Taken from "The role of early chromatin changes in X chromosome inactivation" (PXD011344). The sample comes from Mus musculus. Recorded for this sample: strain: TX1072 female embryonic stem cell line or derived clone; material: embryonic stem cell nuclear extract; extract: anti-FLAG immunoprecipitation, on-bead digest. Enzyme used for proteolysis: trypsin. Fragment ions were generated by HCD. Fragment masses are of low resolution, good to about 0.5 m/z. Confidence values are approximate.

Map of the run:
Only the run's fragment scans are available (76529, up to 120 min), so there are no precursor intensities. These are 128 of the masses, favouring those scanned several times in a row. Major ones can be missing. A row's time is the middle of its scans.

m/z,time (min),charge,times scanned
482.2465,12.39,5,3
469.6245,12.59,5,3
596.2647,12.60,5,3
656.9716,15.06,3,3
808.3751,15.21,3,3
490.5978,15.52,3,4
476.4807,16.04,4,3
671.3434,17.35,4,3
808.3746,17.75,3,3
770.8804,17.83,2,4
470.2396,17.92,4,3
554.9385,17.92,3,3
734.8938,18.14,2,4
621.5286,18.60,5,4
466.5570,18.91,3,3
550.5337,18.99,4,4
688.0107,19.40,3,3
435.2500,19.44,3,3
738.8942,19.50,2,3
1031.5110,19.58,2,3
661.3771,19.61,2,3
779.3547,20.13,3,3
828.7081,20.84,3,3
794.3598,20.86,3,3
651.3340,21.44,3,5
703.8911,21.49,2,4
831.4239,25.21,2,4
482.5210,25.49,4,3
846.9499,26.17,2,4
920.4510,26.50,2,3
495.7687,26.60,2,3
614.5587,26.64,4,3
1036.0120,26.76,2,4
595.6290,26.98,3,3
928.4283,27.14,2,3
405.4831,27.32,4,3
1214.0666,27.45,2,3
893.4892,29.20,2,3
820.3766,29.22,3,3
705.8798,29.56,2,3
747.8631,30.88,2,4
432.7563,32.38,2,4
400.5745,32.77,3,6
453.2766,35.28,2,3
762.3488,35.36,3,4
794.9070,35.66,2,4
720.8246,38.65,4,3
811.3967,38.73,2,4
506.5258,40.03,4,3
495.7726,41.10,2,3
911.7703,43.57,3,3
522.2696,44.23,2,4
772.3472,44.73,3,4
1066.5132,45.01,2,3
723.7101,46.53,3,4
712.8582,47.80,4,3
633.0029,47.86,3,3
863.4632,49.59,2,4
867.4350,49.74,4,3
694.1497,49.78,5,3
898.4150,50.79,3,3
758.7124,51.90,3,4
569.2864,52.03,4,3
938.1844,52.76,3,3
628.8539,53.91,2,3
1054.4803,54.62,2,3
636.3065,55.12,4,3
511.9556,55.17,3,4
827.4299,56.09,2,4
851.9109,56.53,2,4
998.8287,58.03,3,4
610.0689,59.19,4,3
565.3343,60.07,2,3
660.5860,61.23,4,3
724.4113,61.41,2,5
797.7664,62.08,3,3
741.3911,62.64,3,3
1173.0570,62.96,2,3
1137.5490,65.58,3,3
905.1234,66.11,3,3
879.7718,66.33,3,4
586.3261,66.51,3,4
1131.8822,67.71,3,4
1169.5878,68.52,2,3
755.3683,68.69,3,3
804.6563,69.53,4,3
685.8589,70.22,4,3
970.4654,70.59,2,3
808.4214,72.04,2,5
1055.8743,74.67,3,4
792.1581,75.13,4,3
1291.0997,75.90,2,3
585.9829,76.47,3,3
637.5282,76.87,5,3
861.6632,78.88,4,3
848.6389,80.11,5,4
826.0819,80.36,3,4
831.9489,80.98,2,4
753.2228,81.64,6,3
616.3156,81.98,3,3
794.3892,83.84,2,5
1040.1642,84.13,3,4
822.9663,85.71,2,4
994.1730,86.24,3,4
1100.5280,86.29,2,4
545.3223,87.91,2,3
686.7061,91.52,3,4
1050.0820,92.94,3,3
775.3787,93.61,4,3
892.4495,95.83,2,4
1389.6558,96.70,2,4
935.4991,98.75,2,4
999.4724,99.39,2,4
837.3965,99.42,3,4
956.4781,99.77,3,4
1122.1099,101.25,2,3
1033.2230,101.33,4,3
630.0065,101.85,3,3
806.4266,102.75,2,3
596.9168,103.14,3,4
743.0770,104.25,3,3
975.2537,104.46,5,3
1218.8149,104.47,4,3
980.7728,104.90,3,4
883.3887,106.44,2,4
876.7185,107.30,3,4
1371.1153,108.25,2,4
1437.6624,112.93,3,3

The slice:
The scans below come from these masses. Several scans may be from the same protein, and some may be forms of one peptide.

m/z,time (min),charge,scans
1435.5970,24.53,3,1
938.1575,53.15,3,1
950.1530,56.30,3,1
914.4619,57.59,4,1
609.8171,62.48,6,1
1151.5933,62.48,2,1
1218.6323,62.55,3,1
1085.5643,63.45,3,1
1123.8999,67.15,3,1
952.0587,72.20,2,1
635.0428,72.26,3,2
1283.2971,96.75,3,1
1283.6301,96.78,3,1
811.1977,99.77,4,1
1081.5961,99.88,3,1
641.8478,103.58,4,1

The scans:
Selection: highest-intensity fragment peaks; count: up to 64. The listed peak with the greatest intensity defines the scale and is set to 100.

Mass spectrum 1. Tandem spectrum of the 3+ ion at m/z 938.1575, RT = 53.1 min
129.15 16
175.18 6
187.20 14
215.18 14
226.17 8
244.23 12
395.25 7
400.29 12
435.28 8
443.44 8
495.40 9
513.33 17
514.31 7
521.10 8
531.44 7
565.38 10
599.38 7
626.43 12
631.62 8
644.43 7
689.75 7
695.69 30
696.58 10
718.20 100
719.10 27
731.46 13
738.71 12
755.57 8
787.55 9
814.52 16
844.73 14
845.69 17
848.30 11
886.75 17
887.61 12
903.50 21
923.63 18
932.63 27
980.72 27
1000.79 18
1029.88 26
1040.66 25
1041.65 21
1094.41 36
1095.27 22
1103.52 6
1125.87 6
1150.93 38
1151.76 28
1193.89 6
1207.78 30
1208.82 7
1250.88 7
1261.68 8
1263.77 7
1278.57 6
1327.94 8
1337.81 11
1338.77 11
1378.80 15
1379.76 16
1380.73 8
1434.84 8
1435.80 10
Leading candidate: VGDKLLEVNGVALQDAEHHEAVEALR
Chance of being right: 0.90
Protein: Protein scribble homolog (Scrib, Q80U72)
Interpreted peaks:
- 129.15: a2
- 175.18: y1
- 244.23: a3
- 400.29: b4
- 495.40: b5-H2O
- 513.33: b5
- 514.31: b5 isotope
- 531.44: y9^2+
- 626.43: b6
- 631.62: y11^2+
- 755.57: b7
- 787.55: y7
- 844.73: y15^2+
- 1029.88: y19^2+
- 1094.41: y20^2+
- 1150.93: y21^2+
- 1261.68: y11

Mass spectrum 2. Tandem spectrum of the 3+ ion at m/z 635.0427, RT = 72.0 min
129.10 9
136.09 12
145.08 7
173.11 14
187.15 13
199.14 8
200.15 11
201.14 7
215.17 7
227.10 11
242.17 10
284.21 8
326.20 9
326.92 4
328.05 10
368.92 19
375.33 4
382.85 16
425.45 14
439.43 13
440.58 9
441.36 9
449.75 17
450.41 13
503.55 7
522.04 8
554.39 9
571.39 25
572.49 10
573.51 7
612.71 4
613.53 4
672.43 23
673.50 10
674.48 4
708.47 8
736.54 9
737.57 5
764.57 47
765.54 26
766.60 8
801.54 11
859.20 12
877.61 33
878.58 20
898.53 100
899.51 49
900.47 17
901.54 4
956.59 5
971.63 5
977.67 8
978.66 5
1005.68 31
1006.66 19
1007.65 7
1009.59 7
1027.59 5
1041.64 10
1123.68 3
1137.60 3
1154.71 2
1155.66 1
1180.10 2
Leading candidate: GGGLRLPLLQPETPVSLR
Chance of being right: 0.99
Protein: Protein scribble homolog (Scrib, Q80U72)
Interpreted peaks:
- 326.20: b7^2+
- 375.33: y3
- 382.85: b8^2+
- 439.43: b9^2+
- 441.36: b5
- 449.75: y8^2+
- 503.55: b10^2+
- 554.39: b6
- 571.39: y5
- 572.49: y5 isotope
- 672.43: y6
- 673.50: y6 isotope
- 736.54: a8
- 764.57: b8
- 765.54: b8 isotope
- 801.54: y7
- 877.61: b9
- 878.58: b9 isotope
- 898.53: y8
- 899.51: y8 isotope
- 1005.68: b10
- 1006.66: b10 isotope
- 1009.59: y9-NH3

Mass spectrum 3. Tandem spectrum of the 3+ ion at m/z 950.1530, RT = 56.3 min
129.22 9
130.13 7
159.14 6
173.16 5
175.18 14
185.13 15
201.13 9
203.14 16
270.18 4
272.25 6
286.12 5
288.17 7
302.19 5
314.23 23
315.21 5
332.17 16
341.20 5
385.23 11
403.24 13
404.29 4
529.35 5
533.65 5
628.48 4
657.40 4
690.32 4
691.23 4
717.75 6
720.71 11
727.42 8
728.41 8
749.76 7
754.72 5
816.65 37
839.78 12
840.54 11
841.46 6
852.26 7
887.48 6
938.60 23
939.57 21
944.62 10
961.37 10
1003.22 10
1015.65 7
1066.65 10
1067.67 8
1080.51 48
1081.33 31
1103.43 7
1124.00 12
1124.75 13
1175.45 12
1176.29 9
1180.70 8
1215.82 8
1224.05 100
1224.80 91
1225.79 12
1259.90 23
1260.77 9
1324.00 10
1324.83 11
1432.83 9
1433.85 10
Leading candidate: TTEAPCSPGSQQTKPGVIQPLAQAWPR
Chance of being right: 0.99
Protein: Protein scribble homolog (Scrib, Q80U72)
Interpreted peaks:
- 159.14: imm. W
- 175.18: y1
- 185.13: b2-H2O
- 203.14: b2
- 272.25: y2
- 302.19: b6^2+
- 314.23: b3-H2O
- 332.17: b3
- 385.23: b4-H2O
- 403.24: b4
- 404.29: b4 isotope
- 529.35: y4
- 657.40: y5
- 690.32: b7
- 720.71: y20^3+
- 728.41: y6
- 749.76: y21^3+
- 839.78: y24^3+
- 938.60: y8
- 1003.22: y18^2+
- 1066.65: y9
- 1067.67: y9 isotope
- 1080.51: y20^2+
- 1124.00: y21^2+
- 1175.45: y22^2+
- 1224.05: y23^2+
- 1324.00: y25^2+
- 1432.83: y13
- 1433.85: y13 isotope

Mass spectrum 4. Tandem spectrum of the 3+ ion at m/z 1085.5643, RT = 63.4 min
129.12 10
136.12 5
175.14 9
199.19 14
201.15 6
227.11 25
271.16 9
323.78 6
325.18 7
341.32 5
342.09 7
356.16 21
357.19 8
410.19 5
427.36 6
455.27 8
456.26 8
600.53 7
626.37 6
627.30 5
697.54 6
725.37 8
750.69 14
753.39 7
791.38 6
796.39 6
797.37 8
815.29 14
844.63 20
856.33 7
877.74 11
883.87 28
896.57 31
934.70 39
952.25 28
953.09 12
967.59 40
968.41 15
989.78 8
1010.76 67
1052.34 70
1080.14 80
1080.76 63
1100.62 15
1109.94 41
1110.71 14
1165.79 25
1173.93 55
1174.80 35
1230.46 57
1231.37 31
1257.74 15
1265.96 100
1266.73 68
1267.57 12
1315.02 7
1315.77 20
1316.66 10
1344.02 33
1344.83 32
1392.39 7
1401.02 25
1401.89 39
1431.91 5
Leading candidate: LLEVNGVALQDAEHHEAVEALRGAGAAVQMR
Chance of being right: 0.99
Protein: Protein scribble homolog (Scrib, Q80U72)
Interpreted peaks:
- 175.14: y1
- 199.19: a2
- 227.11: b2
- 356.16: b3
- 427.36: a4
- 455.27: b4
- 626.37: b6
- 697.54: a7
- 725.37: b7
- 750.69: y15^2+
- 796.39: b8
- 815.29: y16^2+
- 883.87: y17^2+
- 896.57: y26^3+
- 952.25: y18^2+
- 967.59: y28^3+
- 1052.34: y20^2+
- 1100.62: y21-H2O^2+
- 1109.94: y21^2+
- 1173.93: y22^2+
- 1230.46: y23^2+
- 1265.96: y24^2+
- 1315.02: y25^2+
- 1344.02: y26^2+
- 1401.02: y27^2+

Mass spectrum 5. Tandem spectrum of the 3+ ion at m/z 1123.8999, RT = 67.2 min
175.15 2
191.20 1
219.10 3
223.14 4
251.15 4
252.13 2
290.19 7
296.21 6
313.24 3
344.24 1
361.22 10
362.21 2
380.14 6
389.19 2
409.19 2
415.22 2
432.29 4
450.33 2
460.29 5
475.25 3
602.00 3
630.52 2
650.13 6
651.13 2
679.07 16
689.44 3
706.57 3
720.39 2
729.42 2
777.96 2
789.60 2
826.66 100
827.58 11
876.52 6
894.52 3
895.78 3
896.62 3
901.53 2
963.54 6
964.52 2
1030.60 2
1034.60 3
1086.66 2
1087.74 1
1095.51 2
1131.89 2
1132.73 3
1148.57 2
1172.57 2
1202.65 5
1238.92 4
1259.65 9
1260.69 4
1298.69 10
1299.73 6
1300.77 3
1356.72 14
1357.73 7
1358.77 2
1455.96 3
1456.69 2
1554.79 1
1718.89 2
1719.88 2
Leading candidate: AFAAVPTVHPPENSATQPPTPGPAASPEQLSFR
Chance of being right: 0.99
Protein: Protein scribble homolog (Scrib, Q80U72)
Interpreted peaks:
- 175.15: y1
- 219.10: b2
- 290.19: b3
- 361.22: b4
- 362.21: b4 isotope
- 432.29: a5
- 460.29: b5
- 602.00: y11^2+
- 679.07: y13^2+
- 777.96: y15^2+
- 826.66: y16^2+
- 894.52: b9
- 963.54: y8
- 964.52: y8 isotope
- 1034.60: y9
- 1132.73: y22-H2O^2+
- 1202.65: y11
- 1259.65: y12
- 1260.69: y12 isotope
- 1356.72: y13
- 1357.73: y13 isotope
- 1455.96: y28^2+
- 1554.79: y15
- 1718.89: b17
- 1719.88: b17 isotope

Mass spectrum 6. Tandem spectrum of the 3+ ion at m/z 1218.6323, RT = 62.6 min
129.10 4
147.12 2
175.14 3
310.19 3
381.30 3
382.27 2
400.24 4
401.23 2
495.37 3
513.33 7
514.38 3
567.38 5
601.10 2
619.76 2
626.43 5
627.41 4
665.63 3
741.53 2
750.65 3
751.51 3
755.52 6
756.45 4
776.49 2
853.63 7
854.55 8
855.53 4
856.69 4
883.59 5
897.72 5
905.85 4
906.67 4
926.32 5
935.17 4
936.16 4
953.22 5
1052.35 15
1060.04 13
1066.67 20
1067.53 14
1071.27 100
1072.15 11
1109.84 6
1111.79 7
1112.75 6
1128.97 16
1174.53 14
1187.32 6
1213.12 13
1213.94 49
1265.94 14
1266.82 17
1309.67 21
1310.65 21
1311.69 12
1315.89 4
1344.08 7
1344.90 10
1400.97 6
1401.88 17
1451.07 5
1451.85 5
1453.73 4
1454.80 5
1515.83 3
Against scan 4, the neutral mass is about 399.20 Da heavier. The peaks in common include that scan's y1, y15^2+, y17^2+, y20^2+, y21^2+, y24^2+ and y27^2+. Shifted by that mass: that scan's b2 to 626.43 (b6 here), b3 to 755.52 (b7 here), b4 to 854.55 (b8 here).
Leading candidate: VGDKLLEVNGVALQDAEHHEAVEALRGAGAAVQMR
Chance of being right: 0.90
Protein: Protein scribble homolog (Scrib, Q80U72)
Interpreted peaks:
- 129.10: a2
- 175.14: y1
- 400.24: b4
- 495.37: b5-H2O
- 601.10: y12^2+
- 626.43: b6
- 665.63: y13^2+
- 750.65: y15^2+
- 755.52: b7
- 776.49: b15^2+
- 854.55: b8
- 855.53: b8 isotope
- 883.59: y17^2+
- 1052.35: y20^2+
- 1109.84: y21^2+
- 1265.94: y24^2+
- 1310.65: b25-H2O^2+
- 1400.97: y27^2+

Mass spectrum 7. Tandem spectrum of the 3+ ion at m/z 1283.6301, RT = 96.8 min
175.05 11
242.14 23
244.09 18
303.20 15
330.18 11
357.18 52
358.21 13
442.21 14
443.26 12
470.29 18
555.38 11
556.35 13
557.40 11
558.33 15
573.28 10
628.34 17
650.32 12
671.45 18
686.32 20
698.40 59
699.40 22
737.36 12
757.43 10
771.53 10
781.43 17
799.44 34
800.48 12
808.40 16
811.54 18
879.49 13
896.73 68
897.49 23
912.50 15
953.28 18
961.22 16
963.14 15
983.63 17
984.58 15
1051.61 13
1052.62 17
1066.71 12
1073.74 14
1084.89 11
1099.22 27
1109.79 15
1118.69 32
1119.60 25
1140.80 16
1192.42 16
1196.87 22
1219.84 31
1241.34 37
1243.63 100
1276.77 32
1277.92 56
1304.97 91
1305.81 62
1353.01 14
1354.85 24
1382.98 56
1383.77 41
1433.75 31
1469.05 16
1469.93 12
Leading candidate: LQDISELLATGVGLSDSEVEPDGEHN(+0.98)TTELPQAVAGR
Chance of being right: 0.80
Protein: Suppressor of SWI4 1 homolog (Ppan, Q91YU8), if the peptide is right
Interpreted peaks:
- 175.05: y1
- 242.14: b2
- 303.20: y3
- 357.18: b3
- 358.21: b3 isotope
- 470.29: b4
- 686.32: b6
- 698.40: y7
- 699.40: y7 isotope
- 781.43: b7-H2O
- 799.44: b7
- 800.48: b7 isotope
- 811.54: y8
- 912.50: b8
- 983.63: b9
- 1219.84: y23^2+
- 1276.77: y24^2+
- 1277.92: p-H2O^3+
- 1304.97: y25^2+
- 1354.85: y26^2+
- 1382.98: y27^2+
- 1433.75: y28^2+
- 1469.05: y29^2+

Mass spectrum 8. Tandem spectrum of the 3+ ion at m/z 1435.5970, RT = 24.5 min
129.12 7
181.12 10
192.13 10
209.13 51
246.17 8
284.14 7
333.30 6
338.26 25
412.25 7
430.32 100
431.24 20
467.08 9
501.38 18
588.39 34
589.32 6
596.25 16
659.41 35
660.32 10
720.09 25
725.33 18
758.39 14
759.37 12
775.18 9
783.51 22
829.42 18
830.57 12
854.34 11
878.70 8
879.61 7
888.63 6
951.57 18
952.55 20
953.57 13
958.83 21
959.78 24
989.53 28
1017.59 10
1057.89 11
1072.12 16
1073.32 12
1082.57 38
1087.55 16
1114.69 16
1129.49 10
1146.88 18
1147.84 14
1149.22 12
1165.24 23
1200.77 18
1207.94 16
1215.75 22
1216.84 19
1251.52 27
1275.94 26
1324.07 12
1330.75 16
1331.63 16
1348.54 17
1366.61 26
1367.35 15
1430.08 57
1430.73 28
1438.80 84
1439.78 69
Leading candidate: AHEEEEEEEEENRDEEEGEATTEEDDKEEAVASAPSVK
Chance of being right: 0.99
Protein: Protein scribble homolog (Scrib, Q80U72)
Interpreted peaks:
- 129.12: y1-H2O
- 181.12: a2
- 209.13: b2
- 246.17: y2
- 333.30: y3
- 338.26: b3
- 412.25: y4-H2O
- 430.32: y4
- 431.24: y4 isotope
- 501.38: y5
- 588.39: y6
- 589.32: y6 isotope
- 596.25: b5
- 659.41: y7
- 660.32: y7 isotope
- 725.33: b6
- 758.39: y8
- 829.42: y9
- 830.57: y9 isotope
- 854.34: b7
- 878.70: b14^2+
- 1072.12: b17^2+
- 1087.55: y11
- 1146.88: y22^2+
- 1165.24: b19^2+
- 1200.77: b20^2+
- 1215.75: y12
- 1216.84: y12 isotope
- 1275.94: y24^2+
- 1330.75: y13
- 1331.63: y13 isotope
- 1430.73: b24^2+

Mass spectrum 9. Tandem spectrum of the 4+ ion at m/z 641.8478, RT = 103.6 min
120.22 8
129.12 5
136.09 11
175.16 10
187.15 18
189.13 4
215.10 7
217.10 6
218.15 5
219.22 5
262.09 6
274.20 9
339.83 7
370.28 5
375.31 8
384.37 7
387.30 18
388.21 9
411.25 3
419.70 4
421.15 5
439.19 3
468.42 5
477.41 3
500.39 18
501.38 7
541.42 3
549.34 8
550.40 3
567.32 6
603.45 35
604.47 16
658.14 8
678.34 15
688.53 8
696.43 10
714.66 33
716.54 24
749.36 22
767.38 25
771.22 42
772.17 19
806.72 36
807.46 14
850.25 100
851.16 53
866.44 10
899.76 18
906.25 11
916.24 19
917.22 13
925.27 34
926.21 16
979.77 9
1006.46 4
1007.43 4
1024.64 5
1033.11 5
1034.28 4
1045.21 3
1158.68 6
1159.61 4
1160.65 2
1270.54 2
Leading candidate: EATHQEAVSALLRPCLELCLLVR
Chance of being right: 0.99
Protein: Protein scribble homolog (Scrib, Q80U72)
Interpreted peaks:
- 175.16: y1
- 274.20: y2
- 370.28: y3-NH3
- 384.37: b7^2+
- 387.30: y3
- 411.25: a4
- 421.15: b4-H2O
- 439.19: b4
- 477.41: b9^2+
- 500.39: y4
- 501.38: y4 isotope
- 549.34: b5-H2O
- 550.40: b5-H2O isotope
- 567.32: b5
- 603.45: y5
- 604.47: y5 isotope
- 658.14: y11^2+
- 678.34: b6-H2O
- 696.43: b6
- 714.66: y12^2+
- 716.54: y6
- 749.36: b7-H2O
- 767.38: b7
- 771.22: y13^2+
- 806.72: y14^2+
- 850.25: y15^2+
- 866.44: b8
- 899.76: y16^2+
- 916.24: b17-H2O^2+
- 925.27: b17^2+
- 1006.46: b10-H2O
- 1007.43: b10-NH3
- 1033.11: b19^2+
- 1158.68: y10
- 1159.61: y10 isotope

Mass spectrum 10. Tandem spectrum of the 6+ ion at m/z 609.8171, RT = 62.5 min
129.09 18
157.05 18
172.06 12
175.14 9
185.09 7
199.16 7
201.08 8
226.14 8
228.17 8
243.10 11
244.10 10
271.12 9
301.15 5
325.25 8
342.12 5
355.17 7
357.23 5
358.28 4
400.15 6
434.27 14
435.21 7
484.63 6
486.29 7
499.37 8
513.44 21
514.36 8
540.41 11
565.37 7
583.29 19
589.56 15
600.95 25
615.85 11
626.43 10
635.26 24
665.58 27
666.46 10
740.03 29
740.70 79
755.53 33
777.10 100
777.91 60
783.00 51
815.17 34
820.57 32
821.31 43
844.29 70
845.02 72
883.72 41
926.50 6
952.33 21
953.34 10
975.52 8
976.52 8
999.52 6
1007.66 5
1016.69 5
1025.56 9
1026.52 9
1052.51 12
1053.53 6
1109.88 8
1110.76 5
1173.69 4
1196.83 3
Same neutral mass as scan 6, at another charge and at about the same time. Recurring here: scan 6's b6, b7, y1, y12^2+, y13^2+, y17^2+, y20^2+ and y21^2+.
Leading candidate: VGDKLLEVNGVALQDAEHHEAVEALRGAGAAVQMR
Chance of being right: 0.99
Protein: Protein scribble homolog (Scrib, Q80U72)
Interpreted peaks:
- 129.09: a2
- 157.05: b2
- 175.14: y1
- 201.08: b4^2+
- 400.15: b4
- 434.27: y3
- 513.44: b5 or b10^2+
- 565.37: y11^2+
- 589.56: y17^3+ or b12-H2O^2+
- 600.95: y12^2+
- 626.43: b6
- 635.26: y18^3+
- 665.58: y13^2+
- 755.53: b7
- 783.00: y22^3+
- 815.17: y16^2+
- 820.57: y23^3+
- 844.29: y24^3+
- 883.72: y17^2+
- 952.33: y18^2+
- 999.52: y10-NH3
- 1025.56: b10
- 1052.51: y20^2+
- 1109.88: y21^2+
- 1173.69: y22^2+

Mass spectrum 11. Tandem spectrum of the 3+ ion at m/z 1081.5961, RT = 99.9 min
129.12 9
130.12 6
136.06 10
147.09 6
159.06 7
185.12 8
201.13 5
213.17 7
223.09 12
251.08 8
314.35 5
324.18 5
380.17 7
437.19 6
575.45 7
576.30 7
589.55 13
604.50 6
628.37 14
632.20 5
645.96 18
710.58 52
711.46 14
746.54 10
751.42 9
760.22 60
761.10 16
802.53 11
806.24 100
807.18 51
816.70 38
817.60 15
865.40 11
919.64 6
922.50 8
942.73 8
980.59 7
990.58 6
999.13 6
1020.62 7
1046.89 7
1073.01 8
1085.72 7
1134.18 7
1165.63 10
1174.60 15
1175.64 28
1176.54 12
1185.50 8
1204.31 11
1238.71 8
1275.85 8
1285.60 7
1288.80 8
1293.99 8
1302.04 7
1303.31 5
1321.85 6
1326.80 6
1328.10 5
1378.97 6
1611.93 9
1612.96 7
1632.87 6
Leading candidate: unassigned

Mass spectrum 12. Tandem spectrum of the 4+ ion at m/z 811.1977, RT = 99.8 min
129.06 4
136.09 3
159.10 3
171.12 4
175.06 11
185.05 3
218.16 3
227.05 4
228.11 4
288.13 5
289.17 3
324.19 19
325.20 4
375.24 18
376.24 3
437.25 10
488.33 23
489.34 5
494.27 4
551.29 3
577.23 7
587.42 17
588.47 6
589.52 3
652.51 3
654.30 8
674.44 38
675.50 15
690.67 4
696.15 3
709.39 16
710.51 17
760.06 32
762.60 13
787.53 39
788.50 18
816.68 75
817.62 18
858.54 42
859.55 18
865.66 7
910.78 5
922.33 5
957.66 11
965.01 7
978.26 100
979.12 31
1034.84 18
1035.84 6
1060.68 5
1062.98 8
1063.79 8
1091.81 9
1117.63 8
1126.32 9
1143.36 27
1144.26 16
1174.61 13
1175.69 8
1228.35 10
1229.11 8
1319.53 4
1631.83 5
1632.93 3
Leading candidate: LTNLNVDRNHLEVLPPEIGGCVALSVLSLR
Chance of being right: 0.98
Protein: Protein scribble homolog (Scrib, Q80U72)
Interpreted peaks:
- 175.06: y1
- 288.13: y2
- 375.24: y3
- 376.24: y3 isotope
- 488.33: y4
- 489.34: y4 isotope
- 587.42: y5
- 588.47: y5 isotope
- 674.44: y6
- 675.50: y6 isotope
- 709.39: b19^3+ or y14^2+
- 710.51: b12^2+
- 760.06: b13^2+
- 762.60: b21^3+
- 787.53: y7
- 788.50: y7 isotope
- 816.68: b14^2+
- 858.54: y8
- 859.55: y8 isotope
- 957.66: y9
- 978.26: b17^2+
- 1034.84: b18^2+
- 1060.68: y10
- 1062.98: b19^2+
- 1091.81: b20^2+
- 1117.63: y11
- 1143.36: b21^2+
- 1174.61: y12
- 1175.69: y12 isotope
- 1228.35: b23^2+
- 1631.83: b14
- 1632.93: b14 isotope

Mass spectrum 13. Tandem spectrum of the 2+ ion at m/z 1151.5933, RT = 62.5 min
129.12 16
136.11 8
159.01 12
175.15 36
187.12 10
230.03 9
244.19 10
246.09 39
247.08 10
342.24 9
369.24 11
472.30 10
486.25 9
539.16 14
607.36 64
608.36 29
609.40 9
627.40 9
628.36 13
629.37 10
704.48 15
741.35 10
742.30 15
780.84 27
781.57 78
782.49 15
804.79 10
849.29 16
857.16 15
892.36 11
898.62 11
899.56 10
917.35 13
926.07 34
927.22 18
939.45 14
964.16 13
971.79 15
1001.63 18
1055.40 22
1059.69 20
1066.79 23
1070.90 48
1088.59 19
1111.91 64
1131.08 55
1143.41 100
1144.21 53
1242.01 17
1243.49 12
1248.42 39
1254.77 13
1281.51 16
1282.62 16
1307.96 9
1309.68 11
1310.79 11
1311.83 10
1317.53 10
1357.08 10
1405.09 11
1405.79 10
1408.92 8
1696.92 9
Leading candidate: AGTLQVGDRVLSINGVDMTEAR
Chance of being right: 0.99
Protein: Protein scribble homolog (Scrib, Q80U72)
Interpreted peaks:
- 129.12: b2
- 175.15: y1
- 230.03: b3
- 246.09: y2
- 607.36: y5
- 608.36: y5 isotope
- 627.40: b7
- 742.30: b8
- 780.84: y14^2+
- 898.62: b9
- 1088.59: y10-NH3
- 1143.41: p-NH3^2+
- 1310.79: b13
- 1311.83: b13 isotope

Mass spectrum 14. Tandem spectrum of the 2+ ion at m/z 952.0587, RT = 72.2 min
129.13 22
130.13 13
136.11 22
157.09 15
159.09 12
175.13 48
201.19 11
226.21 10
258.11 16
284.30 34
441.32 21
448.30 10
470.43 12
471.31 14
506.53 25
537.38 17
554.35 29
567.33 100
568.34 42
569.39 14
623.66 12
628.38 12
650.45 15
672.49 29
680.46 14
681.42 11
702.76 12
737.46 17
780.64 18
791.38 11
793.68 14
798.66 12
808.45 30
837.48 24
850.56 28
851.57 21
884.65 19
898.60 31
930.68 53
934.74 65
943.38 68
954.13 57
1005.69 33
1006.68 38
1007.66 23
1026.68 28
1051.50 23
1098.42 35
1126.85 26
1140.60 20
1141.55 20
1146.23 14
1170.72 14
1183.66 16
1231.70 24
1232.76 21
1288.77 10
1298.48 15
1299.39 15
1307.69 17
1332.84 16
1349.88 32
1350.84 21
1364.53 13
The same neutral mass as scan 2, at another charge and at about the same time. Recurring here: scan 2's b5, b10, y6 and y8.
Leading candidate: GGGLRLPLLQPETPVSLR
Chance of being right: 0.90
Protein: Protein scribble homolog (Scrib, Q80U72)
Interpreted peaks:
- 157.09: y1-H2O
- 175.13: y1
- 441.32: b5
- 537.38: b6-NH3
- 554.35: b6 or y5-NH3
- 672.49: y6
- 808.45: b16^2+
- 898.60: y8
- 943.38: p-H2O^2+
- 1005.69: b10
- 1026.68: y9
- 1231.70: b12
- 1232.76: b12 isotope
- 1332.84: b13
- 1349.88: y12
- 1350.84: y12 isotope

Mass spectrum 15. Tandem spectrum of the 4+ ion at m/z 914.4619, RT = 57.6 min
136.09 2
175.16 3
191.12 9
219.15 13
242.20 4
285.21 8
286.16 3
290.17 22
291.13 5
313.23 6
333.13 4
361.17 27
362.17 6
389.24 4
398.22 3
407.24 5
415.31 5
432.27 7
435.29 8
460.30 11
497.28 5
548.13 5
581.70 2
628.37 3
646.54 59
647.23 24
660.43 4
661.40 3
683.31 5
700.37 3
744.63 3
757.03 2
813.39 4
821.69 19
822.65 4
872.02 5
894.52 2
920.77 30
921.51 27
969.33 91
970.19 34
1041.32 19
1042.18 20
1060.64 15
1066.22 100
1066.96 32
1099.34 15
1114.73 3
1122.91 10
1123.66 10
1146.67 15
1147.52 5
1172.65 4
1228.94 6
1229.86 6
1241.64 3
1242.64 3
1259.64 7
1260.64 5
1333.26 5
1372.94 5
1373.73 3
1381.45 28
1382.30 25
Compared with scan 5, the neutral mass is about 285.14 Da heavier. Shared peaks include scan 5's b2, b3, b4, b9 and y1. Shifted by that mass, divided by the ion's charge: that scan's y13^2+ to 821.69 (y15^2+ here), y15^2+ to 920.77 (y17^2+ here), y16^2+ to 969.33 (y18^2+ here).
Leading candidate: AFAAVPTVHPPENSATQPPTPGPAASPEQLSFRER
Chance of being right: 0.90
Protein: Protein scribble homolog (Scrib, Q80U72)
Interpreted peaks:
- 175.16: y1
- 191.12: a2
- 219.15: b2
- 290.17: b3
- 361.17: b4
- 362.17: b4 isotope
- 432.27: a5
- 460.30: y3 or b5
- 646.54: y18^3+
- 660.43: y11^2+
- 821.69: y15^2+
- 872.02: y16^2+
- 894.52: b9
- 920.77: y17^2+
- 921.51: y26^3+
- 969.33: y18^2+
- 1060.64: a11
- 1066.22: y30^3+
- 1099.34: y31^3+
- 1122.91: y32^3+
- 1146.67: y33^3+
- 1381.45: y26^2+

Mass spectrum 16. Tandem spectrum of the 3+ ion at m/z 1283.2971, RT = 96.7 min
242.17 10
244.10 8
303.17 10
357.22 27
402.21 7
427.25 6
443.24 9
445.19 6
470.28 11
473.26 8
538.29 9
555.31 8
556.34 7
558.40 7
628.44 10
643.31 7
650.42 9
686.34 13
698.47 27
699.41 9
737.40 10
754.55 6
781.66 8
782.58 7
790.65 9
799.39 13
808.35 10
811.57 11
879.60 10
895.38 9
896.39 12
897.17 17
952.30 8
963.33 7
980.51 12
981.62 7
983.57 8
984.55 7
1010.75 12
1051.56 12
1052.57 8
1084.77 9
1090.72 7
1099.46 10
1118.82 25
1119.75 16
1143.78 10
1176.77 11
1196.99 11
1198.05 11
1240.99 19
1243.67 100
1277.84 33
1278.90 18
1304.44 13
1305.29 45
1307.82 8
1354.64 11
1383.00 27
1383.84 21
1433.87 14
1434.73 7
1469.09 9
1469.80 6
Leading candidate: LQDISELLATGVGLSDSEVEPDGEHNTTELPQAVAGR
Chance of being right: 0.99
Protein: Suppressor of SWI4 1 homolog (Ppan, Q91YU8)
Interpreted peaks:
- 242.17: b2
- 303.17: y3
- 357.22: b3
- 402.21: y4
- 470.28: b4
- 473.26: y5
- 686.34: b6
- 698.47: y7
- 699.41: y7 isotope
- 790.65: y15^2+
- 799.39: b7
- 811.57: y8
- 896.39: y17^2+
- 983.57: b9
- 1010.75: y19^2+
- 1084.77: b10
- 1118.82: y21^2+
- 1354.64: y26^2+
- 1383.00: y27^2+
- 1469.09: y29^2+
- 1469.80: a15

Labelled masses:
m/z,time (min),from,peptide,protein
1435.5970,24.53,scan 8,AHEEEEEEEEENRDEEEGEATTEEDDKEEAVASAPSVK,Scrib
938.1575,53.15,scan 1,VGDKLLEVNGVALQDAEHHEAVEALR,Scrib
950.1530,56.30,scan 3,TTEAPCSPGSQQTKPGVIQPLAQAWPR,Scrib
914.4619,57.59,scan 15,AFAAVPTVHPPENSATQPPTPGPAASPEQLSFRER,Scrib
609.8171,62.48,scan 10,VGDKLLEVNGVALQDAEHHEAVEALRGAGAAVQMR,Scrib
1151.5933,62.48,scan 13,AGTLQVGDRVLSINGVDMTEAR,Scrib
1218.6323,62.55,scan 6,VGDKLLEVNGVALQDAEHHEAVEALRGAGAAVQMR,Scrib
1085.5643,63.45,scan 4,LLEVNGVALQDAEHHEAVEALRGAGAAVQMR,Scrib
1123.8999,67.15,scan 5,AFAAVPTVHPPENSATQPPTPGPAASPEQLSFR,Scrib
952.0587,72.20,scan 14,GGGLRLPLLQPETPVSLR,Scrib
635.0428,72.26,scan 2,GGGLRLPLLQPETPVSLR,Scrib
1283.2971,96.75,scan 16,LQDISELLATGVGLSDSEVEPDGEHNTTELPQAVAGR,Ppan
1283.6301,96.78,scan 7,LQDISELLATGVGLSDSEVEPDGEHN(+0.98)TTELPQAVAGR (uncertain),"Ppan, if the peptide is right"
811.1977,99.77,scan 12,LTNLNVDRNHLEVLPPEIGGCVALSVLSLR,Scrib
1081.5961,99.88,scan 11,not assigned,-
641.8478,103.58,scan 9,EATHQEAVSALLRPCLELCLLVR,Scrib

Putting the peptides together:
- Scans 1, 2, 3, 4, 5, 6, 8, 9, 10, 12, 13, 14 and 15: 11 peptides of Protein scribble homolog (Scrib, Q80U72). These scans cover residues 314-343, 654-691, 762-796, 827-844, 892-913, 1054-1076, 1278-1304 and 1334-1368 of its 1665 residues.